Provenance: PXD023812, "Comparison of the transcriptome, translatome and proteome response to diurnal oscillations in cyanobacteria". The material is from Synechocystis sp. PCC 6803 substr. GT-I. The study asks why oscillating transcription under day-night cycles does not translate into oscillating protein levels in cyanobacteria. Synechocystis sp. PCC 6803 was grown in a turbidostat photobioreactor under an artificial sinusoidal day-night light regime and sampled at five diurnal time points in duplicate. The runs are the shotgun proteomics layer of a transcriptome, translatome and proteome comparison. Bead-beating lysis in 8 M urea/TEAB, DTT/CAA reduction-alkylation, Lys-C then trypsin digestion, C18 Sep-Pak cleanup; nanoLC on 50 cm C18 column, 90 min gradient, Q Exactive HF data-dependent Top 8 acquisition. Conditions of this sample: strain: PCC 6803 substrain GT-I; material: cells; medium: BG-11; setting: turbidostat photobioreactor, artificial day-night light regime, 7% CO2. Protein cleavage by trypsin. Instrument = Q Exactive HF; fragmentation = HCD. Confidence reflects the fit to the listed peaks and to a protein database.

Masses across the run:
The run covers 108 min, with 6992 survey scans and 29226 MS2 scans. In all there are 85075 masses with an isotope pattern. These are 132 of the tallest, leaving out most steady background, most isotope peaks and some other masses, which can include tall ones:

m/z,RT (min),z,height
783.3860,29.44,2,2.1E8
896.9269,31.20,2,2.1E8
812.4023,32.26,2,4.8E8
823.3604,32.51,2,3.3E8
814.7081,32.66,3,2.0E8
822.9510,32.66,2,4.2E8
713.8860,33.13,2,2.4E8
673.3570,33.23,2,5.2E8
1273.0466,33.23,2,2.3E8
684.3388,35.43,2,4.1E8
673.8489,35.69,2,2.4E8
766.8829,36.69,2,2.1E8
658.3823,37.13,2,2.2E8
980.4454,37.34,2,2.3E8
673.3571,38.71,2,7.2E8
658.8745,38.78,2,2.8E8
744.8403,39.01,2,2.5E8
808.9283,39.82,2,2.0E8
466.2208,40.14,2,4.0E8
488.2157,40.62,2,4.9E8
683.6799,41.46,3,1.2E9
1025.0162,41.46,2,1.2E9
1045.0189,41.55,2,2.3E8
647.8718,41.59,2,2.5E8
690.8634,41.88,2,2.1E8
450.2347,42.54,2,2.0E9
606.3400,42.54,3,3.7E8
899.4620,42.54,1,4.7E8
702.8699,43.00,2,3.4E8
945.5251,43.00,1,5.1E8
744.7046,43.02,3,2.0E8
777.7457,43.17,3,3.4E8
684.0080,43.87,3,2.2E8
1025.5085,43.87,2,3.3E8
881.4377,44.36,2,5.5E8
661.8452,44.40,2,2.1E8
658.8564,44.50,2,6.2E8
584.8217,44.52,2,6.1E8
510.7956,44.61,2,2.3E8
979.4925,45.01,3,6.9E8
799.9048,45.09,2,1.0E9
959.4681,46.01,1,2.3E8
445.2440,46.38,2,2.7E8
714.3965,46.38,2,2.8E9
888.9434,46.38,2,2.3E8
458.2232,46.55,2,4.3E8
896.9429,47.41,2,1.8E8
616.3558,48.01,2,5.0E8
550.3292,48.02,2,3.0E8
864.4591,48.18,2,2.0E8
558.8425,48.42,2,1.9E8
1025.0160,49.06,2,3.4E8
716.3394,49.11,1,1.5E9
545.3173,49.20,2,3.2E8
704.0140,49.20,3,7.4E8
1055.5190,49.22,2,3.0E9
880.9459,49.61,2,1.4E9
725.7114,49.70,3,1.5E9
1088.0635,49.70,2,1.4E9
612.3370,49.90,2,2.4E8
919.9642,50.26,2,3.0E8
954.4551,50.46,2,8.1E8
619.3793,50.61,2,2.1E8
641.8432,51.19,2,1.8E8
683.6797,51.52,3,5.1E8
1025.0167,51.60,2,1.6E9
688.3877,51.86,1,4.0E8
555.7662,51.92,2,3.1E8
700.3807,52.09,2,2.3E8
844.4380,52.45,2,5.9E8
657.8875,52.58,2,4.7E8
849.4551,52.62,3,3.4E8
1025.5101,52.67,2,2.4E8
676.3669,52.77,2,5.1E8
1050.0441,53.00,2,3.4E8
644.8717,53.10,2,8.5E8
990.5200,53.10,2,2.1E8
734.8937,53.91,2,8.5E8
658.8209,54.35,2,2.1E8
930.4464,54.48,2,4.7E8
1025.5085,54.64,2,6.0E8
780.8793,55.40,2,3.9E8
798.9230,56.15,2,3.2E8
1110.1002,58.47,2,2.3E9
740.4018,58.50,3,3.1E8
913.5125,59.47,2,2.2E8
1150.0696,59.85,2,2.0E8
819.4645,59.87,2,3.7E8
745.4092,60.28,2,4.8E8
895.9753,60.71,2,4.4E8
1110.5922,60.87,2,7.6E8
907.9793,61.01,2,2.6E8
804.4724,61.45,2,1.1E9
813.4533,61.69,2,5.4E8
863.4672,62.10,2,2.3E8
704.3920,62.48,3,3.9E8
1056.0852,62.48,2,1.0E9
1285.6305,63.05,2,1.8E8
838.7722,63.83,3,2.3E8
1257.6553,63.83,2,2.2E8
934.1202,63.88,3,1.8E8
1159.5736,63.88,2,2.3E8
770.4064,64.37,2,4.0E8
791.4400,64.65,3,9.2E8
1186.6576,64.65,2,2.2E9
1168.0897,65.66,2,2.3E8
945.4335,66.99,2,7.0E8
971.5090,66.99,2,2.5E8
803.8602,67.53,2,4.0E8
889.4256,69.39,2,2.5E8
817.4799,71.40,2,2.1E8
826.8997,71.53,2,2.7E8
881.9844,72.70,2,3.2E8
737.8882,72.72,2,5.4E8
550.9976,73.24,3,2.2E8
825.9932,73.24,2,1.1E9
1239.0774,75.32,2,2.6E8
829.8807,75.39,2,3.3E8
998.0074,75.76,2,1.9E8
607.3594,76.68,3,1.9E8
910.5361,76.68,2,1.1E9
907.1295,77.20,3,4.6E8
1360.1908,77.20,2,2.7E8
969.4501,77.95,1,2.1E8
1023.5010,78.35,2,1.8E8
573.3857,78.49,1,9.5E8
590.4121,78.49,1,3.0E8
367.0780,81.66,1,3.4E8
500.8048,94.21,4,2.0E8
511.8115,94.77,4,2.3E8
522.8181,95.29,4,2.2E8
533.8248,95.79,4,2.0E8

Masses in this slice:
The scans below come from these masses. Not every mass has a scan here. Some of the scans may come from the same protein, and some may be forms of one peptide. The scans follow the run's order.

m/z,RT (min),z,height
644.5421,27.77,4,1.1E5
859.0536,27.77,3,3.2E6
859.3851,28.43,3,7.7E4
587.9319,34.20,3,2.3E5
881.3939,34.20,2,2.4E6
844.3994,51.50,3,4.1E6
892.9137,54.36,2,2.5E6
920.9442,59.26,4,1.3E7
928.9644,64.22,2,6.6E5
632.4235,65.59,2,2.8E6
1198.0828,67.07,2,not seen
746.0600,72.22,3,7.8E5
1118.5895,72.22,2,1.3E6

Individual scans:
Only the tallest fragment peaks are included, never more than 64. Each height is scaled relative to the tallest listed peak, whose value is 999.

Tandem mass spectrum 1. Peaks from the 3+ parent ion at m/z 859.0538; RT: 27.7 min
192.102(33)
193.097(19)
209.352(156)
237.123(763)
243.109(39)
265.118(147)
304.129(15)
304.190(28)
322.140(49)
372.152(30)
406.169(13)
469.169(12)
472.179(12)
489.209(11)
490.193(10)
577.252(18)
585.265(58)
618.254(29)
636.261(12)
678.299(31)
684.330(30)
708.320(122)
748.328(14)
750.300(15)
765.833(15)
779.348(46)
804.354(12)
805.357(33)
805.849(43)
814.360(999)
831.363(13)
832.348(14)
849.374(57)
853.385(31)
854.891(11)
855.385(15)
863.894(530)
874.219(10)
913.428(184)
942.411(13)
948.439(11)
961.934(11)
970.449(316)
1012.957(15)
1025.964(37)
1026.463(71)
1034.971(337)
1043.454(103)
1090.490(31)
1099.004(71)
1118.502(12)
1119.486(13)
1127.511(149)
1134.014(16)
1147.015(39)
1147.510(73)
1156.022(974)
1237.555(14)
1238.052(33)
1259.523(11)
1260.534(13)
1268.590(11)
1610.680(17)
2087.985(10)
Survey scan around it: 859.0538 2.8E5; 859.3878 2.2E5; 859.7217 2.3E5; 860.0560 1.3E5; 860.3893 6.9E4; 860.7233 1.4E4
Peaks accounted for: y4 at 577.25, y5 at 678.30, y6 at 779.35, y7 at 942.41, y8 at 1043.45, y10 at 1259.52, y11^2+ at 708.32, y12^2+ at 765.83, y13^2+ at 814.36, y14^2+ at 863.89, y15^2+ at 913.43, y16^2+ at 970.45, y17^2+ at 1034.97, y18^2+ at 1099.00, y19^2+ at 1127.51, y20^2+ at 1156.02, y21^2+ at 1237.56, b2 at 265.12, b3 at 322.14, b6 at 636.26, b7 at 750.30, b8 at 849.37, b9 at 948.44, y13-17 at 1610.68, y13-18^2+ at 805.36, y13-17^2+ at 805.85, y14-18^2+ at 854.89, y14-17^2+ at 855.39, y16-17^2+ at 961.93, y17-18^2+ at 1025.96, y17-17^2+ at 1026.46, y18-17^2+ at 1090.49, y19-18^2+ at 1118.50, y20-18^2+ at 1147.02, y20-17^2+ at 1147.51, b3-18 at 304.13, b5-18 at 489.21, b5-17 at 490.19, b6-18 at 618.25, b8-18 at 831.36, b8-17 at 832.35, a2 at 237.12, parent-17^3+ at 853.39, int(NQ) at 243.11, int(QEN) at 372.15, int(YGGQ) at 406.17, int(PDRTD) at 585.27, y21^2+ isotope at 1238.05, y10 isotope at 1260.53
Rank 1: TYGGQENVVPDRTDTYTTNQC(cam)R - 99%
From: Sll0630 protein (sll0630, P74563)

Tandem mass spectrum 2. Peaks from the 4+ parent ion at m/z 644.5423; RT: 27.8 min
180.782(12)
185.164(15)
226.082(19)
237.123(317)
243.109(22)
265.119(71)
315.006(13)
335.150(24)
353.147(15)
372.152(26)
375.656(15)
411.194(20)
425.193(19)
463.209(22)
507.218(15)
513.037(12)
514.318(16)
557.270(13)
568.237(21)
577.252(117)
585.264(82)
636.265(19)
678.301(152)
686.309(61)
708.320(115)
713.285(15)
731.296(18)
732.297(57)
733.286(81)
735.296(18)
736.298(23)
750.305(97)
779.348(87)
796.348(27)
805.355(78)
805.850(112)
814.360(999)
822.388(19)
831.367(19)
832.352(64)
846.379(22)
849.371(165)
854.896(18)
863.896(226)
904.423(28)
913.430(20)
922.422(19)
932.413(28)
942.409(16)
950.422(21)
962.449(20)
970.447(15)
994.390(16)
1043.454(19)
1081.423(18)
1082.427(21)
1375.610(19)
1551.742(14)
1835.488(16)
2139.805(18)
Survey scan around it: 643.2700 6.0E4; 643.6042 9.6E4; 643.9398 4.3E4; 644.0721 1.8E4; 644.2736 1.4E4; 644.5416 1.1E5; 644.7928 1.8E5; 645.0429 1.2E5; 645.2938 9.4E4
Same neutral mass as scan 1, in a different charge state and at about the same time. The peaks in common include that scan's y6, y7, y8, y11^2+, y13^2+, y14^2+, y15^2+ and y16^2+.
Peaks accounted for: y2 at 335.15, y3 at 463.21, y4 at 577.25, y5 at 678.30, y6 at 779.35, y7 at 942.41, y8 at 1043.45, y11^2+ at 708.32, y13^2+ at 814.36, y14^2+ at 863.90, y15^2+ at 913.43, y16^2+ at 970.45, b2 at 265.12, b5 at 507.22, b6 at 636.27, b7 at 750.31, b8 at 849.37, y13-18^2+ at 805.36, y13-17^2+ at 805.85, y14-18^2+ at 854.90, y15-18^2+ at 904.42, b7-18 at 732.30, b7-17 at 733.29, b8-18 at 831.37, b8-17 at 832.35, a2 at 237.12, int(NQ) at 243.11, int(QEN) at 372.15, int(PDRTD) at 585.26, int(PDRTDT) at 686.31
Rank 1: TYGGQENVVPDRTDTYTTNQC(cam)R - 99%
From: Sll0630 protein (sll0630, P74563)

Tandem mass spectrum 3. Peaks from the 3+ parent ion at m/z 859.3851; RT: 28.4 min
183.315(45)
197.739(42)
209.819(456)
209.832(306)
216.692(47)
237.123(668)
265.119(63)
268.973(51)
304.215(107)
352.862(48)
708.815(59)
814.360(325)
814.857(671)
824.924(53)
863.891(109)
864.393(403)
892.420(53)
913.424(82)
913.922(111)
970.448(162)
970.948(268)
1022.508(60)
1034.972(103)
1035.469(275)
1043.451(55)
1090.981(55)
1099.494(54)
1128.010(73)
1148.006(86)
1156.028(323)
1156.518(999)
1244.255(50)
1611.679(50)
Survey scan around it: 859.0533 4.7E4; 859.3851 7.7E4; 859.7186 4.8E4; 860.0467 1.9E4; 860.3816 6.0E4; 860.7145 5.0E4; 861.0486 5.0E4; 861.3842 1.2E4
Peaks accounted for: y11^2+ at 708.82, y13^2+ at 814.86, y14^2+ at 864.39, y15^2+ at 913.92, y16^2+ at 970.95, y17^2+ at 1035.47, y18^2+ at 1099.49, y19^2+ at 1128.01, y20^2+ at 1156.52, b2 at 265.12, y13-17 at 1611.68, y18-17^2+ at 1090.98, y20-17^2+ at 1148.01, a2 at 237.12
Rank 1: TYGGQENVVPDRTDTYTTN(deam)QC(cam)R - 30% or TYGGQENVVPDRTDTYTTNQ(deam)C(cam)R - 10%
The site of the modification is ambiguous.
From: Sll0630 protein (sll0630, P74563), if the peptide is right

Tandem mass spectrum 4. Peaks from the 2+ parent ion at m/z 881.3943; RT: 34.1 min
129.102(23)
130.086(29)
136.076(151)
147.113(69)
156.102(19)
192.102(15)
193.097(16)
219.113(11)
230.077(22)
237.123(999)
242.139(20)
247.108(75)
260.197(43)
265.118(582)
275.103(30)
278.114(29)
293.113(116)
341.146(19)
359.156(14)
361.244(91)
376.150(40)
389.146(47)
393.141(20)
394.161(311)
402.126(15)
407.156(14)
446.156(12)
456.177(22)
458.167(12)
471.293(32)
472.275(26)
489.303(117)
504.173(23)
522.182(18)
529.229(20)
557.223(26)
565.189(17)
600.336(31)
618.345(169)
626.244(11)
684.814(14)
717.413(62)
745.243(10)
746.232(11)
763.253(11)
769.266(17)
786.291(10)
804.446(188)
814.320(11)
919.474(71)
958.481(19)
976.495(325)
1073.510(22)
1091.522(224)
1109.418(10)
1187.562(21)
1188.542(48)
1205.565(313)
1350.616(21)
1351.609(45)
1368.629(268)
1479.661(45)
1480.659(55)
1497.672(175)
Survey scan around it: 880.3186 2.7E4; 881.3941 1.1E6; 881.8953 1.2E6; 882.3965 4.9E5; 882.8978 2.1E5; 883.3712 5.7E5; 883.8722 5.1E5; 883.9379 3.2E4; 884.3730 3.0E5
Peaks accounted for: y1 at 147.11, y2 at 260.20, y3 at 361.24, y4 at 489.30, y5 at 618.35, y6 at 717.41, y7 at 804.45, y8 at 919.47, y9 at 976.50, y10 at 1091.52, y11 at 1205.57, y12 at 1368.63, y12^2+ at 684.81, y13 at 1497.67, b2 at 265.12, b3 at 394.16, b4 at 557.22, b6 at 786.29, y1-18 at 129.10, y1-17 at 130.09, y4-18 at 471.29, y4-17 at 472.28, y5-18 at 600.34, y9-18 at 958.48, y10-18 at 1073.51, y11-18 at 1187.56, y11-17 at 1188.54, y12-18 at 1350.62, y12-17 at 1351.61, y13-18 at 1479.66, b2-18 at 247.11, b3-18 at 376.15, b6-17 at 769.27, a2 at 237.12, a4 at 529.23, int(ND) at 230.08, int(YE-18) at 275.10, int(YN) at 278.11, int(YE) at 293.11, int(EQT-18) at 341.15, int(EQT) at 359.16, int(EYN-18) at 389.15, int(YND) at 393.14, int(NDGD) at 402.13, int(EYN) at 407.16, int(YEY) at 456.18, int(EYND) at 522.18, imm(Y) at 136.08, y13-18 isotope at 1480.66
Rank 1: TYEYNDGDSVEQTLK - 99%
From: Sll0630 protein (sll0630, P74563)

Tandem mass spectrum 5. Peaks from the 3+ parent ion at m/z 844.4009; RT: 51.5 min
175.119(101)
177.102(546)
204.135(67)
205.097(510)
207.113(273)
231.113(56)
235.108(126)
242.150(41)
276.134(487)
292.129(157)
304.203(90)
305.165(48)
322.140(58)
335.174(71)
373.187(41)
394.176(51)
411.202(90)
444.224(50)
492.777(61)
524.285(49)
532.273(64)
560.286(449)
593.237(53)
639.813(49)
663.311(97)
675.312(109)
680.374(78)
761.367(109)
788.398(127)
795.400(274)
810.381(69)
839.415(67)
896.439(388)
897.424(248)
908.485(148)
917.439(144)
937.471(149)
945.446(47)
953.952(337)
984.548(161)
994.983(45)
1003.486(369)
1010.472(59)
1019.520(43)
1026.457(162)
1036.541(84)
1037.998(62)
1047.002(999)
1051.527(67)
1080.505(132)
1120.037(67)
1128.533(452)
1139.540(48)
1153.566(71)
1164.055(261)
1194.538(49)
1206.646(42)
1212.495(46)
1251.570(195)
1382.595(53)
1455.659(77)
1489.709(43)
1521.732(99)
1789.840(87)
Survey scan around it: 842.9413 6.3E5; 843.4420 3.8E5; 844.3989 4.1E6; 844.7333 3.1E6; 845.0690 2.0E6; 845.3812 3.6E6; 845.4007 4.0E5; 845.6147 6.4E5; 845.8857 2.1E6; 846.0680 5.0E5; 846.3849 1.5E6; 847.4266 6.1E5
Peaks accounted for: y1 at 175.12, y4 at 532.27, y5 at 663.31, y6 at 810.38, y8 at 1026.46, y9 at 1139.54, y13 at 1521.73, y13^2+ at 761.37, y14^2+ at 839.42, y15^2+ at 896.44, y16^2+ at 953.95, y17^2+ at 1003.49, y18^2+ at 1047.00, y19^2+ at 1128.53, y20^2+ at 1164.06, b2 at 205.10, b3 at 276.13, b9 at 1010.47, y16-17^2+ at 945.45, y18-18^2+ at 1038.00, a2 at 177.10, int(AY-28) at 207.11, int(AY) at 235.11, int(AYS) at 322.14
Rank 1: GFAYSVDNRPPSTLESFMIDER - 99%
From: Sll0272 protein (sll0272, P74394)

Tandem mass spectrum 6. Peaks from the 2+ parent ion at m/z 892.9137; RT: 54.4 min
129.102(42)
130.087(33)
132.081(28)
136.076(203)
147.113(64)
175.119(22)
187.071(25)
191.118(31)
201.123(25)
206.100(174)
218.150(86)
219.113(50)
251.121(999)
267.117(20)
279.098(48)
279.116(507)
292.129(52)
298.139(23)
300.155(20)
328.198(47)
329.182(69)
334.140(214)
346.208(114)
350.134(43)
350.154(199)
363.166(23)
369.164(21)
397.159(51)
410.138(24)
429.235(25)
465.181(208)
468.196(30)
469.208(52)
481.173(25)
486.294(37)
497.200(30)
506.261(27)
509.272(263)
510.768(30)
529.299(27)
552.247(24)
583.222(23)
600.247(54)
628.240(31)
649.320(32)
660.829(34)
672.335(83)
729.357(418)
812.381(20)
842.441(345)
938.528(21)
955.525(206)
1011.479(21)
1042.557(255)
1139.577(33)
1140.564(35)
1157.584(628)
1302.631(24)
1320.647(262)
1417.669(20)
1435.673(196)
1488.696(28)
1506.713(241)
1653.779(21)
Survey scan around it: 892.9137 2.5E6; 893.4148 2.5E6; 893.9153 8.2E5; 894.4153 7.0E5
Peaks accounted for: y1 at 147.11, y2 at 218.15, y3 at 346.21, y4 at 509.27, y5 at 672.34, y6 at 729.36, y7 at 842.44, y8 at 955.53, y9 at 1042.56, y10 at 1157.58, y11 at 1320.65, y11^2+ at 660.83, y12 at 1435.67, y13 at 1506.71, y14 at 1653.78, b2 at 279.12, b3 at 350.15, b4 at 465.18, b5 at 628.24, y1-18 at 129.10, y1-17 at 130.09, y2-17 at 201.12, y3-18 at 328.20, y3-17 at 329.18, y10-18 at 1139.58, y10-17 at 1140.56, y11-18 at 1302.63, y12-18 at 1417.67, y13-18 at 1488.70, a2 at 251.12, a5 at 600.25, int(AD) at 187.07, int(FA-28) at 191.12, int(FA) at 219.11, int(DY) at 279.10, int(YQ) at 292.13, int(FAD) at 334.14, int(ADY) at 350.13, int(YQA) at 363.17, int(N(deam)SIL) at 429.24, int(FADY) at 497.20, imm(Y) at 136.08
Rank 1: MFADYN(deam)SILGYYQAK - 99%
From: Slr1618 protein (slr1618, P72896)

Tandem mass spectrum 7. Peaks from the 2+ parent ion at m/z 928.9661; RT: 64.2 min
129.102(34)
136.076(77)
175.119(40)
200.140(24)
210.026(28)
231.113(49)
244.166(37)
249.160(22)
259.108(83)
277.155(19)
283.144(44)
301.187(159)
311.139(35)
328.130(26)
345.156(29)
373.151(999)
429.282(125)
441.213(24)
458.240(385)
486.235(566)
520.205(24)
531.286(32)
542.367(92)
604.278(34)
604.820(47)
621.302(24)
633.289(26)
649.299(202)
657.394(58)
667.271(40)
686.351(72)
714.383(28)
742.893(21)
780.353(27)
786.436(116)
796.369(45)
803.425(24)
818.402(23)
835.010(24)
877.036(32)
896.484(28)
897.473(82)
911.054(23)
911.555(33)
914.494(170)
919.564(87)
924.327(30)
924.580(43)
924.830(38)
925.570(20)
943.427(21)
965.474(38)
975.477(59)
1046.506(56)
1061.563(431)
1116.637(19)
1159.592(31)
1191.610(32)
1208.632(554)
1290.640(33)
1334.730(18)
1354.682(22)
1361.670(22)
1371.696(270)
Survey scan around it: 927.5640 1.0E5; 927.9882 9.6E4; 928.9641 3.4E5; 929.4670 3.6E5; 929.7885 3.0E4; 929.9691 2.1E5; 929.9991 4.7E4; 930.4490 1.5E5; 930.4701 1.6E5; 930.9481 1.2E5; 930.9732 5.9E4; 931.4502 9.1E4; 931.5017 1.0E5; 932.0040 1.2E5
Peaks accounted for: y2 at 244.17, y3 at 301.19, y4 at 429.28, y5 at 542.37, y6 at 657.39, y7 at 786.44, y8 at 914.49, y9 at 1061.56, y9^2+ at 531.29, y10 at 1208.63, y10^2+ at 604.82, y11 at 1371.70, y11^2+ at 686.35, y12^2+ at 742.89, b2 at 259.11, b3 at 373.15, b4 at 486.24, b5 at 649.30, b6 at 796.37, b7 at 943.43, y1-18 at 129.10, y8-18 at 896.48, y8-17 at 897.47, y10-17 at 1191.61, a2 at 231.11, a3 at 345.16, a4 at 458.24, a5 at 621.30, int(LY-28) at 249.16, int(LY) at 277.16, int(YF-28) at 283.14, int(YF) at 311.14, int(FQED) at 520.21, imm(Y) at 136.08
Rank 1: (pyro)-QFNLYFFQEDIKGPK - 99%
From: Sll0272 protein (sll0272, P74394)

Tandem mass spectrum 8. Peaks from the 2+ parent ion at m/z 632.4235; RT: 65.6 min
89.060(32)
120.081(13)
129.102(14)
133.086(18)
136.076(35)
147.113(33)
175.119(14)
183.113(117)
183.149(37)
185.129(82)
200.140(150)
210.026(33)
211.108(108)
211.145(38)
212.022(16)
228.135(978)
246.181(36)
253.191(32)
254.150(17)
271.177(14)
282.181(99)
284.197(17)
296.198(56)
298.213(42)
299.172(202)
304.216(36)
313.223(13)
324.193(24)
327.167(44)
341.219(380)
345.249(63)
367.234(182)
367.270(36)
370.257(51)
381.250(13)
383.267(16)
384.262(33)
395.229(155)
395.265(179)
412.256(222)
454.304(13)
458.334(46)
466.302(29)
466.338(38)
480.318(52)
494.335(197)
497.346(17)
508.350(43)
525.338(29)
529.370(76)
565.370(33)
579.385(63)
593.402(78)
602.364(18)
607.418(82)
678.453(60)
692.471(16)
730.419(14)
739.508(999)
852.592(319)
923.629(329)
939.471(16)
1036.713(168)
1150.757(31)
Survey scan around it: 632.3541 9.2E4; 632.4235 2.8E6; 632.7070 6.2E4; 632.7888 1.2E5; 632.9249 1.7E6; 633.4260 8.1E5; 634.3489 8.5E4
Peaks accounted for: y1 at 147.11, y2 at 246.18, y3 at 345.25, y4 at 458.33, y5 at 529.37, y7 at 739.51, y7^2+ at 370.26, y8 at 852.59, y9 at 923.63, y10 at 1036.71, y11 at 1150.76, b2 at 228.14, b3 at 341.22, b4 at 412.26, b5 at 525.34, y1-18 at 129.10, b2-17 at 211.11, b3-17 at 324.19, b4-17 at 395.23, a2 at 200.14, a3 at 313.22, a4 at 384.26, a5 at 497.35, int(LP-28) at 183.15, int(LA) at 185.13, int(LP) at 211.15, int(ALP) at 282.18, int(ALV) at 284.20, int(LAL) at 298.21, int(NLA) at 299.17, int(ALVV) at 383.27, int(LALP) at 395.27, int(PIALV) at 494.34, int(PIALVV) at 593.40
Rank 1: LNLALPIALVVK - 99%
From: Sll0044 protein (sll0044, Q55442)

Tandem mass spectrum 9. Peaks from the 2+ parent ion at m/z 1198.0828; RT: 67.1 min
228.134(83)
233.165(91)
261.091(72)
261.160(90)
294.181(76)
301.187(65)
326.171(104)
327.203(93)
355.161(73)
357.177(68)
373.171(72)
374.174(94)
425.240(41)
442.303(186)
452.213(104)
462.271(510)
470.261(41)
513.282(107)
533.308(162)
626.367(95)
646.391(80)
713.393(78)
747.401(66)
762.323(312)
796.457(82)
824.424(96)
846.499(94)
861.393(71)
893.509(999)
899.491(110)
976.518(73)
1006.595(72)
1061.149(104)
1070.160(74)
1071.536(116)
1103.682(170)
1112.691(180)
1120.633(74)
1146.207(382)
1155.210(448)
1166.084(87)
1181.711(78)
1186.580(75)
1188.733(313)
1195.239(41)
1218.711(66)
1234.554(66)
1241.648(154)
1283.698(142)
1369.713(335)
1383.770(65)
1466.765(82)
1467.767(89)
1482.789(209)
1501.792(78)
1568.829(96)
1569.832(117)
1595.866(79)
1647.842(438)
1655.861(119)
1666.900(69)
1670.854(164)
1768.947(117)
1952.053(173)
Peaks accounted for: y2 at 294.18, y4 at 462.27, y5 at 533.31, y6 at 646.39, y12 at 1218.71, y16 at 1647.84, y16^2+ at 824.42, b4 at 373.17, b4-18 at 355.16, parent-64^2+ at 1166.08
Rank 1: GDSLLDM(ox)PC(cam)GDGTLTSLLAPAFK - 90%
From: Slr1618 protein (slr1618, P72896)

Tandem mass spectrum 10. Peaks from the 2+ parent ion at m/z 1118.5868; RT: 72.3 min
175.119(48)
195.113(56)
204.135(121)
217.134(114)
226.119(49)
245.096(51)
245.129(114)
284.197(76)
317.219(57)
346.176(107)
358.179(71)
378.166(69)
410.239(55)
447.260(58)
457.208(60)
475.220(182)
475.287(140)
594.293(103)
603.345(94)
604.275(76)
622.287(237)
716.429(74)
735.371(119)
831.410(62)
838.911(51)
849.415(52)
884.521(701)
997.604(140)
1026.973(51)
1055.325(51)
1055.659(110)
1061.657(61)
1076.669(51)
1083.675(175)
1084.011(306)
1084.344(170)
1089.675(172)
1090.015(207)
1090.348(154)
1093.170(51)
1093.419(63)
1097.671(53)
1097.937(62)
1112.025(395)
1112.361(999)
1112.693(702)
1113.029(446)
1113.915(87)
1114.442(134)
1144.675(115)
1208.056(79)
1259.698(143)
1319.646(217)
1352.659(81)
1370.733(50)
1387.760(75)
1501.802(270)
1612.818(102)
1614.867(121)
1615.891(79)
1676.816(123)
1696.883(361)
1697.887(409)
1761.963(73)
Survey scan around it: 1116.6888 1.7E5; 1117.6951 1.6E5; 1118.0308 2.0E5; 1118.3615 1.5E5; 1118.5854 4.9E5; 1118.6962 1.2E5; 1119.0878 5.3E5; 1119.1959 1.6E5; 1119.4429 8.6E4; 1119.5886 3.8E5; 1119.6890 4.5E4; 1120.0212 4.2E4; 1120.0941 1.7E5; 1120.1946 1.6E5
Peaks accounted for: y2 at 204.14, y3 at 317.22, y5 at 475.29, y6 at 603.35, y7 at 716.43, y9 at 884.52, y10 at 997.60, y11 at 1144.68, y12 at 1259.70, y13 at 1387.76, y14 at 1501.80, y16 at 1761.96, b2 at 245.13, b3 at 346.18, b4 at 475.22, b5 at 622.29, b6 at 735.37, b7 at 849.42, b11 at 1352.66, y13-17 at 1370.73, b4-18 at 457.21, b5-18 at 604.28, b7-18 at 831.41, a2 at 217.13, a5 at 594.29, int(FTE) at 378.17, int(PALQ) at 410.24
Rank 1: PFTEFINQDFLPALQSALGK - 99%
From: Sll0272 protein (sll0272, P74394)

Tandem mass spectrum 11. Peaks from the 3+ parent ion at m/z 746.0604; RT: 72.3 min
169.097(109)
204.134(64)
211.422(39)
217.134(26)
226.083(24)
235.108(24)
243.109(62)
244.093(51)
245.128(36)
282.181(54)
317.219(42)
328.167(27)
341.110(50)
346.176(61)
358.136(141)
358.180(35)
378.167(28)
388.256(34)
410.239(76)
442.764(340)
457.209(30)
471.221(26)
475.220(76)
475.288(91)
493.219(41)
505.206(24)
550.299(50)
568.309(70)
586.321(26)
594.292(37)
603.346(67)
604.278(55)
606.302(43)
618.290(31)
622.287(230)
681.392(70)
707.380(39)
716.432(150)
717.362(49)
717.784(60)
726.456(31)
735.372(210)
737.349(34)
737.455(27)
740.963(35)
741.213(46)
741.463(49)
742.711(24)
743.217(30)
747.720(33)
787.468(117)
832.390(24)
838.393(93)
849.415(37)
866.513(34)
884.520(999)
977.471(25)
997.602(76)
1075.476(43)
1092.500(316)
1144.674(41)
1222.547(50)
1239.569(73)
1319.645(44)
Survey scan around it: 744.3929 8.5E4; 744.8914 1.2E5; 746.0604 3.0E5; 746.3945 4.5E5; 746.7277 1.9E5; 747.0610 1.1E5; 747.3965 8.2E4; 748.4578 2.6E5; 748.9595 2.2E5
The same neutral mass as scan 10, at another charge and at about the same time. The peaks in common include scan 10's y2, y3, y5, y6, y7, y9, y10 and y11.
Peaks accounted for: y2 at 204.13, y3 at 317.22, y4 at 388.26, y5 at 475.29, y6 at 603.35, y7 at 716.43, y8 at 787.47, y9 at 884.52, y9^2+ at 442.76, y10 at 997.60, y11 at 1144.67, b2 at 245.13, b3 at 346.18, b4 at 475.22, b5 at 622.29, b6 at 735.37, b7 at 849.42, b8 at 977.47, b9 at 1092.50, b10 at 1239.57, y6-17 at 586.32, y9-18 at 866.51, b3-18 at 328.17, b4-18 at 457.21, b5-18 at 604.28, b6-18 at 717.36, b7-17 at 832.39, b9-17 at 1075.48, b10-17 at 1222.55, a2 at 217.13, a5 at 594.29, a6 at 707.38, int(PA) at 169.10, int(NQ) at 243.11, int(QD) at 244.09, int(LPA) at 282.18, int(NQD) at 358.14, int(FTE) at 378.17, int(PALQ) at 410.24, int(INQD) at 471.22, int(NQDF) at 505.21, int(PALQSA) at 568.31
Rank 1: PFTEFINQDFLPALQSALGK - 99%
From: Sll0272 protein (sll0272, P74394)

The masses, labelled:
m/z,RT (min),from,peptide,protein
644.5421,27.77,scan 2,TYGGQENVVPDRTDTYTTNQC(cam)R,Sll0630 protein (P74563)
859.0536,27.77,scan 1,TYGGQENVVPDRTDTYTTNQC(cam)R,Sll0630 protein (P74563)
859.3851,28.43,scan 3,TYGGQENVVPDRTDTYTTN(deam)QC(cam)R (only a guess),"Sll0630 protein (P74563), if the peptide is right"
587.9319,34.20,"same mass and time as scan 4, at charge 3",TYEYNDGDSVEQTLK,Sll0630 protein (P74563)
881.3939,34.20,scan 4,TYEYNDGDSVEQTLK,Sll0630 protein (P74563)
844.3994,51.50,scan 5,GFAYSVDNRPPSTLESFMIDER,Sll0272 protein (P74394)
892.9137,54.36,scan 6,MFADYN(deam)SILGYYQAK,Slr1618 protein (P72896)
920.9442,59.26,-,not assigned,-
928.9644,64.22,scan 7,(pyro)-QFNLYFFQEDIKGPK,Sll0272 protein (P74394)
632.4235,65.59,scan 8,LNLALPIALVVK,Sll0044 protein (Q55442)
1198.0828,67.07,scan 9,GDSLLDM(ox)PC(cam)GDGTLTSLLAPAFK,Slr1618 protein (P72896)
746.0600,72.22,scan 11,PFTEFINQDFLPALQSALGK,Sll0272 protein (P74394)
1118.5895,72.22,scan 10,PFTEFINQDFLPALQSALGK,Sll0272 protein (P74394)

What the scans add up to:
- Scans 1, 2 and 4: 2 peptides of Sll0630 protein (sll0630, P74563). These scans cover residues 90-126 of its 145 residues. Scan 3 may belong here too.
- Scans 5, 7, 10 and 11: 3 peptides of Sll0272 protein (sll0272, P74394). These scans cover residues 37-56 and 97-133 of its 157 residues.
- Scans 6 and 9: 2 peptides of Slr1618 protein (slr1618, P72896). These scans cover residues 20-34 and 42-64 of its 261 residues.